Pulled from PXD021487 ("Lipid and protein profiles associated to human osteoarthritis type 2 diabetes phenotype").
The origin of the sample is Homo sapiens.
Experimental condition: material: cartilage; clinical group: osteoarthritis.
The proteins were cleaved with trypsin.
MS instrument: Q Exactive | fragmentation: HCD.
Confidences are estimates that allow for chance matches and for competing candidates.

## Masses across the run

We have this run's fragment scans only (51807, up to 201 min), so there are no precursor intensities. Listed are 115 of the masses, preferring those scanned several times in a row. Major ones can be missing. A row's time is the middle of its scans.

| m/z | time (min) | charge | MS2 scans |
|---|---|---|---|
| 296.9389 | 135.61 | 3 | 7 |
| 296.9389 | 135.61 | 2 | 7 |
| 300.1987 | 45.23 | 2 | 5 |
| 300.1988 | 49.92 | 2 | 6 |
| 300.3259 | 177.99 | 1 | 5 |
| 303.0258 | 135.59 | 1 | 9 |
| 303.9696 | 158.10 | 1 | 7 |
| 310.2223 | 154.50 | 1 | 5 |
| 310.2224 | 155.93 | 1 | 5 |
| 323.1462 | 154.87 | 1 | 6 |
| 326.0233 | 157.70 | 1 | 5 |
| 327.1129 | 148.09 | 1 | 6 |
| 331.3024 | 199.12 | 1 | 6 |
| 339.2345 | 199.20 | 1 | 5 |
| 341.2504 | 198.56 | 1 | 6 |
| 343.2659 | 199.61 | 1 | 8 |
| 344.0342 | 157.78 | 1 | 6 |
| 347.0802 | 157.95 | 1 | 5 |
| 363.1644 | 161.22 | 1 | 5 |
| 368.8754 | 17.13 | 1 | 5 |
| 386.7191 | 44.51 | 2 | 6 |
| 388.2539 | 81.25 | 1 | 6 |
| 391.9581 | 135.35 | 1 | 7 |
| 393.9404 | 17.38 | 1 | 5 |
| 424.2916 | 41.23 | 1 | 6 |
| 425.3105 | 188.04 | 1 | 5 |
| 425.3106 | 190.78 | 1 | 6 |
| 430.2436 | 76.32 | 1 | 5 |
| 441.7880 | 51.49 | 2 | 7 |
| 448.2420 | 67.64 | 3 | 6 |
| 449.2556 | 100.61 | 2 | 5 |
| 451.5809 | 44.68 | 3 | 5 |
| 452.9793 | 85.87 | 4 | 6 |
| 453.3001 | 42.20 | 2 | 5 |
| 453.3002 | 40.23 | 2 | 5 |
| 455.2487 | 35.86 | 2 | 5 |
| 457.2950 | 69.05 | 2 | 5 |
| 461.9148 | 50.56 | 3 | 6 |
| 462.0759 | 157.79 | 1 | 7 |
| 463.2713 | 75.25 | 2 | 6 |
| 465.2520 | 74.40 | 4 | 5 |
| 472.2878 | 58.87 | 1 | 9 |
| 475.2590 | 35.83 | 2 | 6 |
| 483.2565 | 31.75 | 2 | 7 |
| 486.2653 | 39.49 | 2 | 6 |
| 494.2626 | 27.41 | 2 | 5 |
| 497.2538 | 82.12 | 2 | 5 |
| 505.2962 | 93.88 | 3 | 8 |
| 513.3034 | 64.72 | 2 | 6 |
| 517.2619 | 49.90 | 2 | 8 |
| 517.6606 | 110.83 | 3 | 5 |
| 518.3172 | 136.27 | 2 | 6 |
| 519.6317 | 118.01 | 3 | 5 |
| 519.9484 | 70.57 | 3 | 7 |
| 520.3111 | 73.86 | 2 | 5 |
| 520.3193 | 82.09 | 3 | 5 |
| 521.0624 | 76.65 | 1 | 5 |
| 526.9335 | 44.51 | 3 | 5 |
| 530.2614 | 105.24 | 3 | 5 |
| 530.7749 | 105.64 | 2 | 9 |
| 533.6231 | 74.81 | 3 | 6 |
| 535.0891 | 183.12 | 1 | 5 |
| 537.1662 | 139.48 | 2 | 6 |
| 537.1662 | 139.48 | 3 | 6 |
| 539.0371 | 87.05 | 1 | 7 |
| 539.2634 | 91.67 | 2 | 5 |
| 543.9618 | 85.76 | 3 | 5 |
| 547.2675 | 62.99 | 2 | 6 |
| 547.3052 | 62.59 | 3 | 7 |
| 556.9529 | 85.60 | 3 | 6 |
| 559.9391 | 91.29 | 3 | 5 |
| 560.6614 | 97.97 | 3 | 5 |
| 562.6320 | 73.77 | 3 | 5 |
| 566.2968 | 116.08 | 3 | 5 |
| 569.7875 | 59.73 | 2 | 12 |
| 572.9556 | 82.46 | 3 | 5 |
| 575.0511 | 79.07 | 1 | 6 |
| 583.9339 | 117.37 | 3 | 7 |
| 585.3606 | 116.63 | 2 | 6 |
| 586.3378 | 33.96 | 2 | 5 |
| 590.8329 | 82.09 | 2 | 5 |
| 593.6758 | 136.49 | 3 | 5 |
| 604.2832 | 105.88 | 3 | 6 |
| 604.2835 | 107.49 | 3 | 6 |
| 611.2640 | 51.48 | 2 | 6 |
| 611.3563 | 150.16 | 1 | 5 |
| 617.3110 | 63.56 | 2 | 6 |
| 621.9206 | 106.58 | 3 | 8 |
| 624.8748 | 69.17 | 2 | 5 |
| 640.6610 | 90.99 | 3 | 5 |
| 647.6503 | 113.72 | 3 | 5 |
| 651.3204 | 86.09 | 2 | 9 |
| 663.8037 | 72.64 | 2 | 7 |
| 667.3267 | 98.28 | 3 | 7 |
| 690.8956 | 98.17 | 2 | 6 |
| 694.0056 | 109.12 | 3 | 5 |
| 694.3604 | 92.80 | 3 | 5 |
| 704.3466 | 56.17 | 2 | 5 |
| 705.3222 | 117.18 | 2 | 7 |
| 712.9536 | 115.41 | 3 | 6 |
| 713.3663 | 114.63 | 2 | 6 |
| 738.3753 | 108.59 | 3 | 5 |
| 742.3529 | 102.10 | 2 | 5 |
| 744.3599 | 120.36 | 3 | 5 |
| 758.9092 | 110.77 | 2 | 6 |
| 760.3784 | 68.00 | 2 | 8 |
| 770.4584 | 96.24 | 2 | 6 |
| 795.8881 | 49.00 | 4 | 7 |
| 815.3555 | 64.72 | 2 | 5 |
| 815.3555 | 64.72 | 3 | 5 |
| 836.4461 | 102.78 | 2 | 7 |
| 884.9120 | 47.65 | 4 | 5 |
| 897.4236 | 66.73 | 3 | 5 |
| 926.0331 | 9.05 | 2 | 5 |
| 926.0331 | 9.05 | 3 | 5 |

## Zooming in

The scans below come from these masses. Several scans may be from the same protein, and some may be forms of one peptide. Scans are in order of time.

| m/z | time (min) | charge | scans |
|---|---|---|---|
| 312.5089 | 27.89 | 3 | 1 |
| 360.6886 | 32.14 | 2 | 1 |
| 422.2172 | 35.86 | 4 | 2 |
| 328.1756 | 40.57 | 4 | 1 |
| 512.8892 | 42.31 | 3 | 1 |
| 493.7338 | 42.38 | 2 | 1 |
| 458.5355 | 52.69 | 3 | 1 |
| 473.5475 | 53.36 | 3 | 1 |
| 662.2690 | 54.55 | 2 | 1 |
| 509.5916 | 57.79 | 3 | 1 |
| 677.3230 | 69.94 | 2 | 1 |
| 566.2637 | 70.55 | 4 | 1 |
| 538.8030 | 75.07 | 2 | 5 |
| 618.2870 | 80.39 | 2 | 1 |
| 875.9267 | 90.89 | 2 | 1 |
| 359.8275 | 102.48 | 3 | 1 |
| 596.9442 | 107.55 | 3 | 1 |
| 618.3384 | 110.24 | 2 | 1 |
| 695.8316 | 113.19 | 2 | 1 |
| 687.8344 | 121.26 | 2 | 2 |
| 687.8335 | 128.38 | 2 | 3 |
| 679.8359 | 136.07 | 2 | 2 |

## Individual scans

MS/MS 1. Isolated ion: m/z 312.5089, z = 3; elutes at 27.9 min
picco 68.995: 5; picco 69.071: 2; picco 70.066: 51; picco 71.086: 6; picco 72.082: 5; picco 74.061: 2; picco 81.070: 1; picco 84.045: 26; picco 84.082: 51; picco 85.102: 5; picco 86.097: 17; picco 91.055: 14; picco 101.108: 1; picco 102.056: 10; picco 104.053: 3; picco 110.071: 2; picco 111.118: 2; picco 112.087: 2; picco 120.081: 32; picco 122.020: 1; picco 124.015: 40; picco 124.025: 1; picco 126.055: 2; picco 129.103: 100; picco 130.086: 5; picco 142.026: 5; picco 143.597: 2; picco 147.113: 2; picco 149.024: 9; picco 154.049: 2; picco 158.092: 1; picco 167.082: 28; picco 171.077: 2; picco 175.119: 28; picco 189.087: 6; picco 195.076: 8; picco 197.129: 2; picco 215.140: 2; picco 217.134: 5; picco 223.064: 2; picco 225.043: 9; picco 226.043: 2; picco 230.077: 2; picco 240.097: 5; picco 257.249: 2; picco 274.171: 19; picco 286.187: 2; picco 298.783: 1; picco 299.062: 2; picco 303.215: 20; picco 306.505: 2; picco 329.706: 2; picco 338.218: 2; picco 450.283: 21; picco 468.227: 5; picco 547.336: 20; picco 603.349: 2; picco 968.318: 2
Fragment annotation:
70.066: imm P
84.045: imm E-H2O
84.082: imm K-NH3
101.108: imm K
102.056: a1
104.053: imm M
112.087: imm R-NH3
120.081: imm F
143.597: y2-NH3 2+
158.092: y1-NH3
175.119: y1
217.134: y3-NH3 2+
274.171: y4 2+
286.187: y2-NH3
303.215: y2
306.505: precursor-H2O 3+
329.706: y5-NH3 2+
338.218: y5 2+
450.283: y3
468.227: b4-H2O
547.336: y4
Sequences that fit:
  EMKPFKR	99%
From: SPARC-related modular calcium-binding protein 1 (SMOC1, Q9H4F8)

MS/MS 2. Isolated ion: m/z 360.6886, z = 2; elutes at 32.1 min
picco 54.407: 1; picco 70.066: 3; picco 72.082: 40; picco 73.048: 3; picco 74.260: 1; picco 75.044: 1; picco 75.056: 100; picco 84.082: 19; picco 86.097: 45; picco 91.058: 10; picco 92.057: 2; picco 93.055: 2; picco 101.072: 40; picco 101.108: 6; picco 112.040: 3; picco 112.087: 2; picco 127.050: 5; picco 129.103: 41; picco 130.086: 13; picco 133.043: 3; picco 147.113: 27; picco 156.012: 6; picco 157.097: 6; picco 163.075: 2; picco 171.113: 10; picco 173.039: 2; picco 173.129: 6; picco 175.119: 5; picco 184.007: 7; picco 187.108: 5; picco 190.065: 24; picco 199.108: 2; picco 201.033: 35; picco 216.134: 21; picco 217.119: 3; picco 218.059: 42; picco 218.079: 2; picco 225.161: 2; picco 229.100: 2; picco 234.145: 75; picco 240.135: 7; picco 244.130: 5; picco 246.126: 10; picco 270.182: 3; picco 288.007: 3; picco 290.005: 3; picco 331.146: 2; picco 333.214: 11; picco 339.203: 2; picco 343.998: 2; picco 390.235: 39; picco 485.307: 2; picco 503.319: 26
Fragment annotation:
72.082: imm V
84.082: imm K-NH3
86.097: imm L/I
101.108: imm K
129.103: y1-H2O
130.086: y1-NH3
133.043: imm C(cam)
147.113: y1
157.097: internal GV
171.113: internal LG
187.108: y4-NH3 2+
190.065: a2
216.134: y2-H2O
217.119: y2-NH3
218.059: b2
234.145: y2
244.130: internal GVS
270.182: internal LGV
331.146: b3
333.214: y3
390.235: y4
485.307: y5-H2O
503.319: y5
Sequences that fit:
  GC[Carbamidomethyl]LGVSK	99%
From: SPARC-related modular calcium-binding protein 1 (SMOC1, Q9H4F8)

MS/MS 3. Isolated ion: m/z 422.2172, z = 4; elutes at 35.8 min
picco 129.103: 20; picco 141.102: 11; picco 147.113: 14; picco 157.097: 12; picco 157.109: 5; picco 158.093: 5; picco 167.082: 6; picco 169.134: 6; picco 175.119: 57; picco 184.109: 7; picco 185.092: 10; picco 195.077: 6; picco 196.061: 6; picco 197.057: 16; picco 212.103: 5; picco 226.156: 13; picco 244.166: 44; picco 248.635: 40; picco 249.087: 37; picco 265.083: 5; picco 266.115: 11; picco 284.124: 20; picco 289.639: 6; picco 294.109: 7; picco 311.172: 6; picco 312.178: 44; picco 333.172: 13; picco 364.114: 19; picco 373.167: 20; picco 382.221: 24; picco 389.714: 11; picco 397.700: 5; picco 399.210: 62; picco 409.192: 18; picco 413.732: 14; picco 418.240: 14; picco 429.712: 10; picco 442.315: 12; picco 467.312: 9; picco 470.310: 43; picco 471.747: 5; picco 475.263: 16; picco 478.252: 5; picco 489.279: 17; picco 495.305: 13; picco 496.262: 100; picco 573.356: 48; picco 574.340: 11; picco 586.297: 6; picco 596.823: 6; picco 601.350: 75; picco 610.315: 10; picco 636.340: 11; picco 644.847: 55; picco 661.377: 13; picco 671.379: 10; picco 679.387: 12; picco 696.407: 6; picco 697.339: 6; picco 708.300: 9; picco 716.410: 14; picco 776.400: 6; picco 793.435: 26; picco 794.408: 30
Fragment annotation:
157.109: y1-H2O
158.093: y1-NH3
175.119: y1
184.109: a2
195.077: b2-NH3
212.103: b2
248.635: y4 2+
266.115: b3-NH3
284.124: internal PAD
312.178: y2
382.221: internal PQR
397.700: y7 2+
399.210: y3
478.252: y4-H2O
495.305: internal PQRI
496.262: y4
636.340: y11-NH3 2+
644.847: y11 2+
679.387: internal PQRIPS
697.339: y6
Sequences that fit:
  NPADPQRIPSNPSHR	99%
From: EGF-containing fibulin-like extracellular matrix protein 1 (EFEMP1, Q12805)

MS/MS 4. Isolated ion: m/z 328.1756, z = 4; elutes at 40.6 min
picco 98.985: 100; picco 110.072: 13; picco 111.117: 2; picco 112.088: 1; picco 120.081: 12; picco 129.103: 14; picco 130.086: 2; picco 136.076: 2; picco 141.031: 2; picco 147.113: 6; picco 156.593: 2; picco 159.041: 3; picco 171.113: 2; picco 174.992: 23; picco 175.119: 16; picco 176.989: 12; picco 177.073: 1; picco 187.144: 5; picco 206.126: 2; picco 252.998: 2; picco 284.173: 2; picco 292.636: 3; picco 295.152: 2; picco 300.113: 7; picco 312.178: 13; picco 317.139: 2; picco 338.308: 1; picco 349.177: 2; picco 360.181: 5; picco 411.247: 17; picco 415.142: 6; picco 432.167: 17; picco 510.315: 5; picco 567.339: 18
Fragment annotation:
110.072: imm H
112.088: imm R-NH3
156.593: y2 2+
175.119: y1
206.126: y3 2+
284.173: y5 2+
295.152: y2-NH3
300.113: b2-NH3
312.178: y2
317.139: b2
411.247: y3
415.142: b3-NH3
432.167: b3
510.315: y4
567.339: y5
Sequences that fit:
  C[Carbamidomethyl]RDPTLGVVHR	99%
From: SPARC-related modular calcium-binding protein 1 (SMOC1, Q9H4F8)

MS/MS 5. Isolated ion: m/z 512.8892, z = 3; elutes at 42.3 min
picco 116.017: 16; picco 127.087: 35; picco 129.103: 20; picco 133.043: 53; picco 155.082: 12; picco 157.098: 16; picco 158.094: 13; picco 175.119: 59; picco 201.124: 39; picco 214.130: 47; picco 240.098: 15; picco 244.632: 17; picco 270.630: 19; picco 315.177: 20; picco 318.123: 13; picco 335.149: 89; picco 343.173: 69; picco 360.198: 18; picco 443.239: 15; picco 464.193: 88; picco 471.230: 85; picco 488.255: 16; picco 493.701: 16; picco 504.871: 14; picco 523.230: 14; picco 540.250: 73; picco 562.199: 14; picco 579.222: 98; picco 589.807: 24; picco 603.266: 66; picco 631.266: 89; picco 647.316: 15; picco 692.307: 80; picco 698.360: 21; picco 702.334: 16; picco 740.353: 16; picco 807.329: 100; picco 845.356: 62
Fragment annotation:
133.043: imm C(cam)
158.094: y1-NH3
175.119: y1
214.130: b2
315.177: a3
318.123: y2-NH3
335.149: y2
343.173: b3
443.239: a4
464.193: y3
471.230: b4
562.199: y4-NH3
579.222: y4
603.266: a5
631.266: b5
692.307: y5
807.329: y6
845.356: b7
Sequences that fit:
  RGEQC[Carbamidomethyl]VDIDEC[Carbamidomethyl]R	99%
From: a variant or close relative of EGF-containing fibulin-like extracellular matrix protein 1 (EFEMP1, Q12805)

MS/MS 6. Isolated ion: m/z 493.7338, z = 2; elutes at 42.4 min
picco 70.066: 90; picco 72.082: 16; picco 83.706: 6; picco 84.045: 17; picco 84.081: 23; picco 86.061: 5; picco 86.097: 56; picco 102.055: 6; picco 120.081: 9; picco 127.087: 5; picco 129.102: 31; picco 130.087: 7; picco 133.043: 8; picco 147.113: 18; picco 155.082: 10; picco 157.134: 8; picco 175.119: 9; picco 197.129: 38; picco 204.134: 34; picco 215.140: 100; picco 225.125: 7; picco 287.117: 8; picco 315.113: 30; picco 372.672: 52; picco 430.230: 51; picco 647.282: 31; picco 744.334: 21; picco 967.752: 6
Fragment annotation:
70.066: imm P
84.045: imm E-H2O
84.081: imm K-NH3
86.097: imm L/I
102.055: a1
127.087: internal PG-CO
129.102: y1-H2O
130.087: y1-NH3
133.043: imm C(cam)
147.113: y1
155.082: internal PG
204.134: y2
215.140: a2
225.125: b2-H2O
287.117: y5-NH3 2+
315.113: internal PGC[Carbamidomethyl]
372.672: y7 2+
430.230: y4
647.282: y6
744.334: y7
Sequences that fit:
  ELPGC[Carbamidomethyl]PEGK	99%
From: SPARC-related modular calcium-binding protein 1 (SMOC1, Q9H4F8)

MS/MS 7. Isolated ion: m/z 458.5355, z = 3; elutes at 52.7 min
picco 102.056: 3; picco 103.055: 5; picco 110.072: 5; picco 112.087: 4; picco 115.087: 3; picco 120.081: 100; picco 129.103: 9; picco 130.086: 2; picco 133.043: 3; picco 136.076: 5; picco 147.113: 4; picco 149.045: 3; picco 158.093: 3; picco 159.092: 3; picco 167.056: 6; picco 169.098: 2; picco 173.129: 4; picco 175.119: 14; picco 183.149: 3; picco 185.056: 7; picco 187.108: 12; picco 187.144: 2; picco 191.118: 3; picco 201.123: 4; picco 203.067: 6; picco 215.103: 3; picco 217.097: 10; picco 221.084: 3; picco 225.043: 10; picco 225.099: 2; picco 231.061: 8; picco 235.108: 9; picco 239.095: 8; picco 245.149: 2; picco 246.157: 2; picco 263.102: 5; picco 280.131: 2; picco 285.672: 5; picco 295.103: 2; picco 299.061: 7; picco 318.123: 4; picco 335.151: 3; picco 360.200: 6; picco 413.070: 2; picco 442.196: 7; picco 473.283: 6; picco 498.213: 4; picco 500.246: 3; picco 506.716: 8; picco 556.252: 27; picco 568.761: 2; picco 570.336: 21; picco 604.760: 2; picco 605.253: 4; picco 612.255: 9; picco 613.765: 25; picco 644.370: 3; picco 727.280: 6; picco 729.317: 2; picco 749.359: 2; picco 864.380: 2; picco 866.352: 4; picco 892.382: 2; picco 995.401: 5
Fragment annotation:
102.056: imm E
112.087: imm R-NH3
120.081: imm F
133.043: imm C(cam)
136.076: imm Y
158.093: y1-NH3
175.119: y1
187.108: internal DV-CO
215.103: internal DV
235.108: a2
263.102: b2
318.123: y2-NH3
335.151: y2
442.196: y6 2+
498.213: y3
500.246: internal DVER
506.716: y7 2+
556.252: y8 2+
604.760: y9-H2O 2+
605.253: y9-NH3 2+
612.255: y4
613.765: y9 2+
727.280: y5
866.352: y6-NH3
995.401: y7-NH3
Sequences that fit:
  FDVERDNYC[Carbamidomethyl]R	99%
From: Procollagen C-endopeptidase enhancer 2 (PCOLCE2, Q9UKZ9)

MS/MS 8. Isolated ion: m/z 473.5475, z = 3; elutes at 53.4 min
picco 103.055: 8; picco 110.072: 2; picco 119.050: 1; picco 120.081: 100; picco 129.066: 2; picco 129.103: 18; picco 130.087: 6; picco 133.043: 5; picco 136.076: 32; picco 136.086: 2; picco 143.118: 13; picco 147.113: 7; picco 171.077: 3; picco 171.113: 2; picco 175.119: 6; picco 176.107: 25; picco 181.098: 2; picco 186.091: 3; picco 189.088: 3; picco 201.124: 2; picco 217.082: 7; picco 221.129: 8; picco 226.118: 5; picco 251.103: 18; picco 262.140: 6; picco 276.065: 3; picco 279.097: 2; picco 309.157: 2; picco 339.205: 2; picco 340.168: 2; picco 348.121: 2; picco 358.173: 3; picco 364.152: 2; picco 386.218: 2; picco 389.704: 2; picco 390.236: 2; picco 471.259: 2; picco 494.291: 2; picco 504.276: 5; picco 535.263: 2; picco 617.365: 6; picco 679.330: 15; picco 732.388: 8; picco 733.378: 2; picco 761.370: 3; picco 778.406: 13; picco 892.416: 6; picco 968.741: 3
Fragment annotation:
120.081: imm F
129.103: y1-H2O
130.087: y1-NH3
133.043: imm C(cam)
136.076: imm Y
147.113: y1
189.088: internal TD-CO
217.082: internal TD
221.129: a2
251.103: internal DY-CO
262.140: y2
276.065: internal C[Carbamidomethyl]D
279.097: internal DY
358.173: internal NKD
364.152: b3
390.236: y3
471.259: internal DLNK
504.276: y4
617.365: y5
732.388: y6
892.416: y7
Sequences that fit:
  FTDYC[Carbamidomethyl]DLNKDK	99%
From: SPARC-related modular calcium-binding protein 1 (SMOC1, Q9H4F8)

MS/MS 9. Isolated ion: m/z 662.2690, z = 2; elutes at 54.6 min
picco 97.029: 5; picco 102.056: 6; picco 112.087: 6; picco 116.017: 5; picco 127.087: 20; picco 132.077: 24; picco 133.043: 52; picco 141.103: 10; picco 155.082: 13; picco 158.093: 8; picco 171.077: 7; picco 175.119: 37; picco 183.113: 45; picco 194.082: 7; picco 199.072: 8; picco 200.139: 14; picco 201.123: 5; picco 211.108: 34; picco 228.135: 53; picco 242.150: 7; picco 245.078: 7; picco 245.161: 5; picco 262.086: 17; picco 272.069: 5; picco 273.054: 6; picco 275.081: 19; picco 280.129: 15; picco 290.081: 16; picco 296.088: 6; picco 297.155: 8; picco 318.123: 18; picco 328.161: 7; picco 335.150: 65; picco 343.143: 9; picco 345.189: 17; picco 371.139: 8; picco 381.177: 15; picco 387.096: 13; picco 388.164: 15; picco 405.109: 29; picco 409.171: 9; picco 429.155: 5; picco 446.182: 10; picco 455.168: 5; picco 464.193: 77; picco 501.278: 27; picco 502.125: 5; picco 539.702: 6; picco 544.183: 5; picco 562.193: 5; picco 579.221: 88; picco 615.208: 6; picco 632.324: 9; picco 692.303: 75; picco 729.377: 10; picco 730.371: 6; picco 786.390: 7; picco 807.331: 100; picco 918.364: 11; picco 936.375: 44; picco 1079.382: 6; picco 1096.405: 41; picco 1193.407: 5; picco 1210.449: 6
Fragment annotation:
102.056: imm E
112.087: imm R-NH3
133.043: imm C(cam)
158.093: y1-NH3
175.119: y1
200.139: a2
211.108: b2-NH3
228.135: b2
245.078: internal ED
262.086: internal C[Carbamidomethyl]E-CO
272.069: internal C[Carbamidomethyl]E-H2O
275.081: internal NC[Carbamidomethyl]
290.081: internal C[Carbamidomethyl]E
318.123: y2-NH3
335.150: y2
371.139: b3-NH3
387.096: internal C[Carbamidomethyl]ED-H2O
388.164: b3
405.109: internal C[Carbamidomethyl]ED
446.182: y3-H2O
464.193: y3
539.702: y8-H2O 2+
562.193: y4-NH3
579.221: y4
615.208: b5-NH3
692.303: y5
807.331: y6
918.364: y7-H2O
936.375: y7
1079.382: y8-NH3
1096.405: y8
1210.449: y9
Sequences that fit:
  LNC[Carbamidomethyl]EDIDEC[Carbamidomethyl]R	99%
From: EGF-containing fibulin-like extracellular matrix protein 1 (EFEMP1, Q12805)

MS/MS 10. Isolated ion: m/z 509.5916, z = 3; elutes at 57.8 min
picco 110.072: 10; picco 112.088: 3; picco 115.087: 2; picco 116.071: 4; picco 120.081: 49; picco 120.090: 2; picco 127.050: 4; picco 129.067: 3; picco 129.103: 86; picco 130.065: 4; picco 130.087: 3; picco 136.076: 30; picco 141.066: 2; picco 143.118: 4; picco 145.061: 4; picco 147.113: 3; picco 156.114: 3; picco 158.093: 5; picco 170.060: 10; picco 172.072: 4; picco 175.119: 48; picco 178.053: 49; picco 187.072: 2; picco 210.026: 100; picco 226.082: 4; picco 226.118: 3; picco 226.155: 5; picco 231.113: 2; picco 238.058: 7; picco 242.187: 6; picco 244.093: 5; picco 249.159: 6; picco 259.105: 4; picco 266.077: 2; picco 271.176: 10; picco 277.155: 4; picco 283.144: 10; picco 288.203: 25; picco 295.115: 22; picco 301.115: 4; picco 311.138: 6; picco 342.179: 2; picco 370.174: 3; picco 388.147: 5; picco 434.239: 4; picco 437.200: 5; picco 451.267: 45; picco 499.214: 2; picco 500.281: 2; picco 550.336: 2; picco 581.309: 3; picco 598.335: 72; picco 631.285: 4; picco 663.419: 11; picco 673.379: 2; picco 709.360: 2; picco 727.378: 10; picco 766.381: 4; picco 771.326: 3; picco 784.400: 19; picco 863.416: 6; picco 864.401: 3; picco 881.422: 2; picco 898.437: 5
Fragment annotation:
112.088: imm R-NH3
120.081: imm F
127.050: internal SG-H2O
136.076: imm Y
145.061: internal SG
158.093: y1-NH3
172.072: internal GN
175.119: y1
187.072: internal GE
226.082: internal NE-H2O
242.187: b2
244.093: internal NE
249.159: internal YL-CO
259.105: internal SGN
271.176: y2-NH3
277.155: internal YL
283.144: internal FY-CO
288.203: y2
301.115: internal GNE
311.138: internal FY
388.147: internal SGNE
434.239: y3-NH3
451.267: y3
500.281: b5
581.309: y4-NH3
598.335: y4
709.360: y5-H2O
727.378: y5
784.400: y6
881.422: y7-NH3
898.437: y7
Sequences that fit:
  IKSGNENGEFYLR	98%
From: EGF-containing fibulin-like extracellular matrix protein 1 (EFEMP1, Q12805)

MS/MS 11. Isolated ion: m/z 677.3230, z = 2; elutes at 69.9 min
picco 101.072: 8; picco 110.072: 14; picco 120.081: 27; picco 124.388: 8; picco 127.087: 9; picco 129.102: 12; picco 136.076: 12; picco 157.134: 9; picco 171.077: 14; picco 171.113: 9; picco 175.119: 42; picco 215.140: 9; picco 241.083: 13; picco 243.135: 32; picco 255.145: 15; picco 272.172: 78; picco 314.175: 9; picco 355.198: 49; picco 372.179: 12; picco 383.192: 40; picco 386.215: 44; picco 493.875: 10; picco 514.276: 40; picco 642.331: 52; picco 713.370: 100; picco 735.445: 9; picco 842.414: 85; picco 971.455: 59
Fragment annotation:
101.072: imm Q
171.077: a2
175.119: y1
215.140: internal LE-CO
243.135: internal LE
255.145: y2-NH3
272.172: y2
355.198: a4
372.179: internal LEE
383.192: b4
386.215: y3
514.276: y4
642.331: y5
713.370: y6
842.414: y7
971.455: y8
Sequences that fit:
  [Gln->pyro-Glu]-QSALEEAQQNPR	99%
From: SPARC-related modular calcium-binding protein 1 (SMOC1, Q9H4F8)

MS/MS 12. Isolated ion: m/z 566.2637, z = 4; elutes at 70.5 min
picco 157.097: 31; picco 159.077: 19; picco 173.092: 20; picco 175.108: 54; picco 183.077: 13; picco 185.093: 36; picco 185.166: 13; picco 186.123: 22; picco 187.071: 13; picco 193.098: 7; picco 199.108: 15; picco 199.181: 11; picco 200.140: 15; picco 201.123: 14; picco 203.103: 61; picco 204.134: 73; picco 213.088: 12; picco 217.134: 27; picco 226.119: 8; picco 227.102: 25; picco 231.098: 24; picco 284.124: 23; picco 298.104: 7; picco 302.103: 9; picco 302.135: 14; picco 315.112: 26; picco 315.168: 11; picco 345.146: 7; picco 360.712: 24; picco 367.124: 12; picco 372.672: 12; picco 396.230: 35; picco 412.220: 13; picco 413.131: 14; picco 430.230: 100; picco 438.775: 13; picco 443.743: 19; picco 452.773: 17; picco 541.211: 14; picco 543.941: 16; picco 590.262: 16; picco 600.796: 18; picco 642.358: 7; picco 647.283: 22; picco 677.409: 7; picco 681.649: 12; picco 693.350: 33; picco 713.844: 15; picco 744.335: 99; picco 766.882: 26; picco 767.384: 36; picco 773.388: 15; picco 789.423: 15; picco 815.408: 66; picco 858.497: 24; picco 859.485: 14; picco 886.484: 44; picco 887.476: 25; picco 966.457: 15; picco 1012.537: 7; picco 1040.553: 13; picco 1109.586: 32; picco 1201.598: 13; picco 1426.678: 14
Against scan 6, this peptide measures about 1275.57 Da heavier. The peaks in common include that scan's y2, y4, y6, y7 and y7 2+.
Fragment annotation:
159.077: internal AD-CO
175.108: a2
185.093: b2-H2O
186.123: y2-H2O
187.071: internal AD
199.108: internal PE-CO
203.103: b2
204.134: y2
213.088: internal DP
227.102: internal PE
231.098: internal TE
284.124: internal PEG
302.135: internal TEA
315.112: internal PGC[Carbamidomethyl]
315.168: y3-H2O
372.672: y7 2+
412.220: y4-H2O
430.230: y4
541.211: internal PGC[Carbamidomethyl]PE
543.941: y14 3+
590.262: y5
647.283: y6
693.350: y12 2+
744.335: y7
766.882: y13 2+
767.384: y13 2+ 13C
815.408: y14 2+
Sequences that fit:
  TTEADDPFKDRELPGC[Carbamidomethyl]PEGK	90%
From: SPARC-related modular calcium-binding protein 1 (SMOC1, Q9H4F8)

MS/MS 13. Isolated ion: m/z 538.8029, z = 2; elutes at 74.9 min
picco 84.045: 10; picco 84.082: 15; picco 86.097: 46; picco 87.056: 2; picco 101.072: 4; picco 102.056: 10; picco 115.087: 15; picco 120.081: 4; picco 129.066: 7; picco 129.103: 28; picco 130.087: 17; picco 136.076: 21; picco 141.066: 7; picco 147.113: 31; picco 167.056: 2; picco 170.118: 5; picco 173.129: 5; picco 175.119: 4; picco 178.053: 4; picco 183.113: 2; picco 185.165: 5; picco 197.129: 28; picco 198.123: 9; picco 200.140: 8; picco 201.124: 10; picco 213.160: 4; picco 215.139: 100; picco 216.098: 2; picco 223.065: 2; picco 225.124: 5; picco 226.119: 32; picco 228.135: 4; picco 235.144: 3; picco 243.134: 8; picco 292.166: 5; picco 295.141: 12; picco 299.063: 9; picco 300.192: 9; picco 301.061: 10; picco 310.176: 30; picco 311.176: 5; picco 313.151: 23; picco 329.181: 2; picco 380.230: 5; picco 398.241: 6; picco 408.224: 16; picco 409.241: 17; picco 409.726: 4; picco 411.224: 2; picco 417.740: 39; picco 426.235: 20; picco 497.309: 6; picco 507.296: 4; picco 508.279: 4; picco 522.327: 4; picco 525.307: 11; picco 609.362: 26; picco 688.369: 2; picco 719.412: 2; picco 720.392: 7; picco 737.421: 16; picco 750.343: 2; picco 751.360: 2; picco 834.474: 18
Fragment annotation:
84.045: imm E-H2O
84.082: imm K-NH3
86.097: imm L/I
101.072: imm Q
102.056: a1
129.103: y1-H2O
130.087: y1-NH3
136.076: imm Y
147.113: y1
173.129: internal SI-CO
183.113: internal SI-H2O
185.165: internal IV-CO
198.123: internal PQ-CO
201.124: internal SI
213.160: internal IV
215.139: a2
216.098: internal QS
225.124: b2-H2O
226.119: internal PQ
243.134: b2
292.166: y2-H2O
295.141: internal PQS-H2O
300.192: internal SIV
310.176: y2
313.151: internal PQS
329.181: internal QSI
409.241: y3
417.740: y7 2+
426.235: internal LPQS
522.327: y4
525.307: internal PQSIV
609.362: y5
688.369: internal PQSIVY
719.412: y6-H2O
720.392: y6-NH3
737.421: y6
834.474: y7
Sequences that fit:
  ELPQSIVYK	99%
From: EGF-containing fibulin-like extracellular matrix protein 1 (EFEMP1, Q12805)

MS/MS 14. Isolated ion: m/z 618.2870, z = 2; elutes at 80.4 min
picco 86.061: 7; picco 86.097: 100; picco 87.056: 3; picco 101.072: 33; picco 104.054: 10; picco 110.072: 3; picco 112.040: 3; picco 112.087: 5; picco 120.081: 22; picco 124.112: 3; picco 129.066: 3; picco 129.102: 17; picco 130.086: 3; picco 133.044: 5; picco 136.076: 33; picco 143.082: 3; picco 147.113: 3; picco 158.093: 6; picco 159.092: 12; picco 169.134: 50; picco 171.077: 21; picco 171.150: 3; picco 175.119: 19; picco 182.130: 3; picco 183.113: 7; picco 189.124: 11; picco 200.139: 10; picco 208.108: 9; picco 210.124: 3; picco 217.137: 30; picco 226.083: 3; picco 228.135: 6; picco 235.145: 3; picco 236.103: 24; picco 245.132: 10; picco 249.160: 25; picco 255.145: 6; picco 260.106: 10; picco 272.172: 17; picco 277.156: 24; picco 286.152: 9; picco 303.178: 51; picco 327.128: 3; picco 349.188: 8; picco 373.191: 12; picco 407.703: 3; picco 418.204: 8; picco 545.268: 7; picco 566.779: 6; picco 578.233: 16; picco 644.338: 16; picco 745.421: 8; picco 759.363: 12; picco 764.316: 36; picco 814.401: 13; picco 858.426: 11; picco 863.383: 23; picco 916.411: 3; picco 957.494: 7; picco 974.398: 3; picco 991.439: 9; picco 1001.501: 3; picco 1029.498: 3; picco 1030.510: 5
Fragment annotation:
86.097: imm L/I
101.072: imm Q
104.054: imm M
112.087: imm R-NH3
133.044: imm C(cam)
158.093: y1-NH3
159.092: imm W
175.119: y1
200.139: internal QV-CO
217.137: a2
228.135: internal QV
245.132: b2
260.106: internal MQ
286.152: y2-NH3
303.178: y2
373.191: b3
418.204: y3
578.233: y4
764.316: y5
863.383: y6
991.439: y7
Sequences that fit:
  LMQVWC[Carbamidomethyl]DQR	99%
From: Angiopoietin-related protein 2 (ANGPTL2, Q9UKU9)
Likely co-fragmented peptide: IYVVDVGSEPR/2 at m/z 617.33, with y2 272.172, b2 277.156, y5 545.268, y6 644.338, y7 759.363, y8 858.426, y9 957.494

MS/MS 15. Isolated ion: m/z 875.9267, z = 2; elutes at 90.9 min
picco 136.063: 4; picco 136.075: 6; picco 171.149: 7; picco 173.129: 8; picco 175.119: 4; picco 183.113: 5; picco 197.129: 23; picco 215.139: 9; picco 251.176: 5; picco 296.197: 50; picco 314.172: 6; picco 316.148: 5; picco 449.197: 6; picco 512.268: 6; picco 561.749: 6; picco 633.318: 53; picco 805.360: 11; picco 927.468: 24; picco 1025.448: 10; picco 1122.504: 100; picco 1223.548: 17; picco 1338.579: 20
Fragment annotation:
136.075: imm Y
175.119: y1
197.129: b2-H2O
215.139: b2
296.197: b3-H2O
314.172: internal VVD
316.148: internal VDT
449.197: y3
561.749: y10 2+
633.318: y5
805.360: y7
1025.448: y9
1122.504: y10
1223.548: y11
1338.579: y12
Sequences that fit:
  LTVVDTPGYGDAINC[Carbamidomethyl]R	99%
From: Septin-2 (SEPTIN2, Q15019)

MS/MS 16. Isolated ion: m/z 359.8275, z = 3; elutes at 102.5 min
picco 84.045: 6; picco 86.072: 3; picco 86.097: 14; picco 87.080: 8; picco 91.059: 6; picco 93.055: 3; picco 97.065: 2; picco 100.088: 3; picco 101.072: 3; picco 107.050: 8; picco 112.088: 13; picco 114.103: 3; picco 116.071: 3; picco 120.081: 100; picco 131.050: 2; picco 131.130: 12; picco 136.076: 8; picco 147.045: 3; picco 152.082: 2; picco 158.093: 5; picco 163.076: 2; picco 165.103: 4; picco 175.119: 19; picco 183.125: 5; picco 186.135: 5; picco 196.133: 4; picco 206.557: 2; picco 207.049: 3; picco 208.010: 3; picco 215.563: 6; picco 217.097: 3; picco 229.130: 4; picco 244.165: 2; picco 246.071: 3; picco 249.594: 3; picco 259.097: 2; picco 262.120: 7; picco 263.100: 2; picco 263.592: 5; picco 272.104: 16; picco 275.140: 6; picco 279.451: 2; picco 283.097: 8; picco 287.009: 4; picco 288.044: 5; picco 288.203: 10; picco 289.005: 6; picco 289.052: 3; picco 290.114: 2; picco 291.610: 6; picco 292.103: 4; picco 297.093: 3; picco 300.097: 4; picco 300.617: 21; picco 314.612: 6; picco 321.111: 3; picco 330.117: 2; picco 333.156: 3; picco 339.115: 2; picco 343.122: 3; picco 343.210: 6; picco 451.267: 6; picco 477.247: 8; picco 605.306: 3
Fragment annotation:
84.045: imm E-H2O
112.088: imm R-NH3
158.093: y1-NH3
175.119: y1
259.097: b2
Sequences that fit:
  EEEEEKER	70%
  something unlisted	30%
From: Voltage-dependent L-type calcium channel subunit alpha-1C (CACNA1C, Q13936), if the peptide is right

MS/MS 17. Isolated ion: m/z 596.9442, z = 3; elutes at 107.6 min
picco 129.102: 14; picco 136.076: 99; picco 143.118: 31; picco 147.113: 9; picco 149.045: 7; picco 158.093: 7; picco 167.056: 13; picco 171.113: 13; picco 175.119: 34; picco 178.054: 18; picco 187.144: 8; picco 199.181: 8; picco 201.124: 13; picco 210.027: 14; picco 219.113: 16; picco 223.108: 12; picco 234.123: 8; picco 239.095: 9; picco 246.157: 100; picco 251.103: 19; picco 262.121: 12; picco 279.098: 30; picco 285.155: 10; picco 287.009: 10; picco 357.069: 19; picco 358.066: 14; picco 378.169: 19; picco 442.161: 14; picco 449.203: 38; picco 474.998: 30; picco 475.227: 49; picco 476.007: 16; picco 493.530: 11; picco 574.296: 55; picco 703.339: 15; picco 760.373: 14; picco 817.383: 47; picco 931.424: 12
Fragment annotation:
136.076: imm Y
143.118: internal VA-CO
158.093: y1-NH3
171.113: internal VA
175.119: y1
234.123: internal FN-CO
246.157: y2
251.103: a2
262.121: internal FN
279.098: b2
378.169: internal DYV
442.161: b3
449.203: internal DYVA
475.227: y4
574.296: y5
703.339: y6
817.383: y8
931.424: y9
Sequences that fit:
  YDYVAVFNGGEVNDAR	99%
From: Procollagen C-endopeptidase enhancer 2 (PCOLCE2, Q9UKZ9)

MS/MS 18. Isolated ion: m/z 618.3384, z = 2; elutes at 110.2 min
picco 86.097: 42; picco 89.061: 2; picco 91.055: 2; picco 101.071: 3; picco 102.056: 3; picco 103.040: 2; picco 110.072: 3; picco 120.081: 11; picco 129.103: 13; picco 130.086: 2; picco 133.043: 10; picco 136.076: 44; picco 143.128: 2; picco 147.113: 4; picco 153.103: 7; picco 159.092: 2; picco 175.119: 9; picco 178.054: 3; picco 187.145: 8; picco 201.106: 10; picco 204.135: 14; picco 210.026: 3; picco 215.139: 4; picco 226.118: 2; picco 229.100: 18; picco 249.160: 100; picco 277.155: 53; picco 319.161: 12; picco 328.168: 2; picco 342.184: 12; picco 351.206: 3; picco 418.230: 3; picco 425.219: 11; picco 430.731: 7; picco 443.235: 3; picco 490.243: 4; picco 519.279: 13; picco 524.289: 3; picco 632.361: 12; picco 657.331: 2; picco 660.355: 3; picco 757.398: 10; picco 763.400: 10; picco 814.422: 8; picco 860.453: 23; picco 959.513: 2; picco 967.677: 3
Fragment annotation:
86.097: imm L/I
129.103: y1-H2O
130.086: y1-NH3
136.076: imm Y
147.113: y1
187.145: internal LT-CO
201.106: internal PM-CO
204.135: y2
215.139: internal LT
229.100: internal PM
249.160: a2
277.155: b2
319.161: y3
328.168: internal VPM
342.184: internal PML
418.230: y4
430.731: y8 2+
443.235: internal PMLT
519.279: y5
632.361: y6
657.331: internal PMLTVD
763.400: y7
860.453: y8
959.513: y9
Sequences that fit:
  YIVPMLTVDGK	99%
From: Aldo-keto reductase family 1 member A1 (AKR1A1, P14550)

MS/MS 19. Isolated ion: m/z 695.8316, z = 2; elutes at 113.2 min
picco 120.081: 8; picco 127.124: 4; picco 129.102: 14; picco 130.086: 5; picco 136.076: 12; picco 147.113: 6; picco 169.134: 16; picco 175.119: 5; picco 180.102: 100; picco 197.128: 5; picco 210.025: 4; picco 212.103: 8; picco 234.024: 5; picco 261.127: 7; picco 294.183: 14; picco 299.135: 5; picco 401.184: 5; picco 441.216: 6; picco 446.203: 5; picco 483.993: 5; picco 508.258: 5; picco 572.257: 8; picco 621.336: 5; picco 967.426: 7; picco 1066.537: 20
Fragment annotation:
120.081: imm F
129.102: y1-H2O
130.086: y1-NH3
147.113: y1
197.128: b2-CH4SO
261.127: b2
294.183: y2
441.216: y3
508.258: y4-CH4SO
572.257: y4
1066.537: y9-CH4SO
Sequences that fit:
  IM[Oxidation]PNSFIMM[Oxidation]FK	90%
  IM[Oxidation]PNSFIM[Oxidation]MFK	10%
These differ only in where the modification sits.
From: Procollagen C-endopeptidase enhancer 2 (PCOLCE2, Q9UKZ9)

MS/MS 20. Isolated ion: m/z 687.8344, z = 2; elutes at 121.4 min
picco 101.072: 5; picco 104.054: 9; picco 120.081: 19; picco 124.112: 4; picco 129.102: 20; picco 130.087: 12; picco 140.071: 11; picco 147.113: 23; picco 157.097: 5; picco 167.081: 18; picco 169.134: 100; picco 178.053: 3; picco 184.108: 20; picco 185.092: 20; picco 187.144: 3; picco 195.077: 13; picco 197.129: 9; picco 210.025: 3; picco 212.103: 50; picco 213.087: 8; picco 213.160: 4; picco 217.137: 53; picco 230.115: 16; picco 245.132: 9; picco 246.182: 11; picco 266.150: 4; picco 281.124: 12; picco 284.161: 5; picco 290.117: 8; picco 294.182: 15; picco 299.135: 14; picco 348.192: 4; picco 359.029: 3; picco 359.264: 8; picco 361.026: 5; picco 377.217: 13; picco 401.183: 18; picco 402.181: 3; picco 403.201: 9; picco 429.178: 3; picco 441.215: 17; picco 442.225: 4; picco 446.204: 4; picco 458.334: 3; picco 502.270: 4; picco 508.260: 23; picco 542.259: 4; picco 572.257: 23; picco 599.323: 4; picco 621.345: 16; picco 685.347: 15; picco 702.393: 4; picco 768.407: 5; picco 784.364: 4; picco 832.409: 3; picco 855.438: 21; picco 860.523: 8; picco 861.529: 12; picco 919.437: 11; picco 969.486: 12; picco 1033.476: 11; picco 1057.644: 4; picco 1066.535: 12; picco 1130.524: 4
Relative to scan 19, the neutral mass is about 15.99 Da lighter. Recurring here: that scan's y1, y2, y3 and y4. Moved by the same mass: scan 19's b2 to 245.132.
Fragment annotation:
104.054: imm M
120.081: imm F
129.102: y1-H2O
130.087: y1-NH3
147.113: y1
217.137: a2
245.132: b2
281.124: internal PNS-H2O
294.182: y2
299.135: internal PNS
348.192: internal SFI
377.217: y3-CH4SO
441.215: y3
446.204: internal PNSF
508.260: y4-CH4SO
572.257: y4
621.345: y5-CH4SO
685.347: y5
768.407: y6-CH4SO
832.409: y6
855.438: y7-CH4SO
919.437: y7
969.486: y8-CH4SO
1033.476: y8
1066.535: y9-CH4SO
1130.524: y9
Sequences that fit:
  IMPNSFIMM[Oxidation]FK	95%
From: Procollagen C-endopeptidase enhancer 2 (PCOLCE2, Q9UKZ9)

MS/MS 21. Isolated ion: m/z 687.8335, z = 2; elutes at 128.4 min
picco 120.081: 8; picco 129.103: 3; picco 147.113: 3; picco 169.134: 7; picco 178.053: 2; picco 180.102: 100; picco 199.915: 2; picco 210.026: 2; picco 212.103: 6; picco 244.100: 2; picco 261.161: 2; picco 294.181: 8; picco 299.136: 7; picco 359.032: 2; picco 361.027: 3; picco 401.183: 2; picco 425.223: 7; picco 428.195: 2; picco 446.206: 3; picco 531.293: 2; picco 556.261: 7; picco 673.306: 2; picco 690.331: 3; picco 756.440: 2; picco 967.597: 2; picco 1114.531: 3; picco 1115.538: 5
Compared with scan 19, this peptide measures about 16.00 Da lighter. The peaks in common include that scan's y1 and y2. Shifted by that mass: scan 19's y3 to 425.223, y4 to 556.261.
Fragment annotation:
120.081: imm F
129.103: y1-H2O
147.113: y1
294.181: y2
425.223: y3
556.261: y4
1114.531: y9
Sequences that fit:
  IM[Oxidation]PNSFIMMFK	99%
From: Procollagen C-endopeptidase enhancer 2 (PCOLCE2, Q9UKZ9)

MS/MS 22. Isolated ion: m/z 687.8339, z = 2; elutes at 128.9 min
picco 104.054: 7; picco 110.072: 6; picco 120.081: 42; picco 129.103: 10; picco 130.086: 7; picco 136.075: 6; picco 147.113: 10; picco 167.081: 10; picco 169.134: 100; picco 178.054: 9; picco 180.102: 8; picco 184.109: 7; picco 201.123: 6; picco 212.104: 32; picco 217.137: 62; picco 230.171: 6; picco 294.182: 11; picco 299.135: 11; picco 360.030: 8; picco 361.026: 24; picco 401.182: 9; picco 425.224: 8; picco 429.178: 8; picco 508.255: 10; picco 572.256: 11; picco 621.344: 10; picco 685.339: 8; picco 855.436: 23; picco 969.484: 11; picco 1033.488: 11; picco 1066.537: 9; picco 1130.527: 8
Same precursor as scan 21. A modification may sit on another residue here, which would move the fragments between the two sites. Shared peaks include scan 21's y1, y2 and y3.
Fragment annotation:
104.054: imm M
120.081: imm F
129.103: y1-H2O
130.086: y1-NH3
147.113: y1
217.137: a2
294.182: y2
299.135: internal PNS
425.224: y3
572.256: y4
621.344: y5-CH4SO
685.339: y5
969.484: y8-CH4SO
1033.488: y8
1066.537: y9-CH4SO
1130.527: y9
Sequences that fit:
  IMPNSFIM[Oxidation]MFK	90%
  IMPNSFIMM[Oxidation]FK	5%
These differ only in where the modification sits.
From: Procollagen C-endopeptidase enhancer 2 (PCOLCE2, Q9UKZ9)

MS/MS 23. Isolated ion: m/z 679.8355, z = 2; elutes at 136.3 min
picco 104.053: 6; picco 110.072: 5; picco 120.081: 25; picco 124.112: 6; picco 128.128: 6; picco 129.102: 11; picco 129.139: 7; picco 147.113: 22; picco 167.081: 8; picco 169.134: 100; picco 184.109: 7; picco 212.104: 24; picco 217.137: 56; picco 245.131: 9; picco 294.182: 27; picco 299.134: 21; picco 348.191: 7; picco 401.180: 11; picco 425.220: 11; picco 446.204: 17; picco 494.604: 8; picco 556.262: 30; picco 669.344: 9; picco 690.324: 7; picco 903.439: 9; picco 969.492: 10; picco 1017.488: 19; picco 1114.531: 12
Compared with scan 21, the neutral mass is about 16.00 Da lighter. Recurring here: scan 21's y1, y2, y3, y4 and y9.
Fragment annotation:
104.053: imm M
120.081: imm F
129.102: y1-H2O
147.113: y1
184.109: internal PN-CO
212.104: internal PN
217.137: a2
245.131: b2
294.182: y2
299.134: internal PNS
348.191: internal SFI
425.220: y3
446.204: internal PNSF
556.262: y4
669.344: y5
690.324: b6
903.439: y7
1017.488: y8
1114.531: y9
Sequences that fit:
  IMPNSFIMMFK	99%
From: Procollagen C-endopeptidase enhancer 2 (PCOLCE2, Q9UKZ9)

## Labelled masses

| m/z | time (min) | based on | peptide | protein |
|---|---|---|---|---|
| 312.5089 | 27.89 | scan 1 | EMKPFKR | SMOC1 |
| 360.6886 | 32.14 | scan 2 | GC[Carbamidomethyl]LGVSK | SMOC1 |
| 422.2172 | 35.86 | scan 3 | NPADPQRIPSNPSHR | EFEMP1 |
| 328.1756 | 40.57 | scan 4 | C[Carbamidomethyl]RDPTLGVVHR | SMOC1 |
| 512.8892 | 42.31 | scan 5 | RGEQC[Carbamidomethyl]VDIDEC[Carbamidomethyl]R | a variant or close relative of EFEMP1 |
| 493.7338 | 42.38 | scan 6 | ELPGC[Carbamidomethyl]PEGK | SMOC1 |
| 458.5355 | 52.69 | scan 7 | FDVERDNYC[Carbamidomethyl]R | PCOLCE2 |
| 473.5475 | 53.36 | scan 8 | FTDYC[Carbamidomethyl]DLNKDK | SMOC1 |
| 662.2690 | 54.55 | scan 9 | LNC[Carbamidomethyl]EDIDEC[Carbamidomethyl]R | EFEMP1 |
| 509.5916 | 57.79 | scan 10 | IKSGNENGEFYLR | EFEMP1 |
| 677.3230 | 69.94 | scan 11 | [Gln->pyro-Glu]-QSALEEAQQNPR | SMOC1 |
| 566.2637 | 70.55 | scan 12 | TTEADDPFKDRELPGC[Carbamidomethyl]PEGK | SMOC1 |
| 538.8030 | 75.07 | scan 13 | ELPQSIVYK | EFEMP1 |
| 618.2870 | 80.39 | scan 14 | LMQVWC[Carbamidomethyl]DQR | ANGPTL2 |
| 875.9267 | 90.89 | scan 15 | LTVVDTPGYGDAINC[Carbamidomethyl]R | SEPTIN2 |
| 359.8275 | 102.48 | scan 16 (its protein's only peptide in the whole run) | EEEEEKER (uncertain) | CACNA1C, if the peptide is right (rests on one peptide) |
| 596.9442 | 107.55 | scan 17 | YDYVAVFNGGEVNDAR | PCOLCE2 |
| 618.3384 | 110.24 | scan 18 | YIVPMLTVDGK | AKR1A1 |
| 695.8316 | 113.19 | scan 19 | IM[Oxidation]PNSFIMM[Oxidation]FK (site uncertain) | PCOLCE2 |
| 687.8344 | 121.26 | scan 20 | IMPNSFIMM[Oxidation]FK | PCOLCE2 |
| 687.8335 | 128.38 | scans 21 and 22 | IM[Oxidation]PNSFIMMFK | PCOLCE2 |
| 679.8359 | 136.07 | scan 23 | IMPNSFIMMFK | PCOLCE2 |

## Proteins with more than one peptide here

- Scans 1, 2, 4, 6, 8, 11 and 12: 7 peptides of SPARC-related modular calcium-binding protein 1 (SMOC1, Q9H4F8). These scans cover residues 74-84, 232-243, 300-319, 383-389, 404-414 and 423-429 of its 434 residues.
- Scans 3, 5, 9, 10 and 13: 5 peptides of EGF-containing fibulin-like extracellular matrix protein 1 (EFEMP1, Q12805) or of its close relatives.
- Scans 7, 17, 19, 20, 21, 22 and 23: 3 peptides of Procollagen C-endopeptidase enhancer 2 (PCOLCE2, Q9UKZ9). These scans cover residues 200-225 and 390-400 of its 415 residues.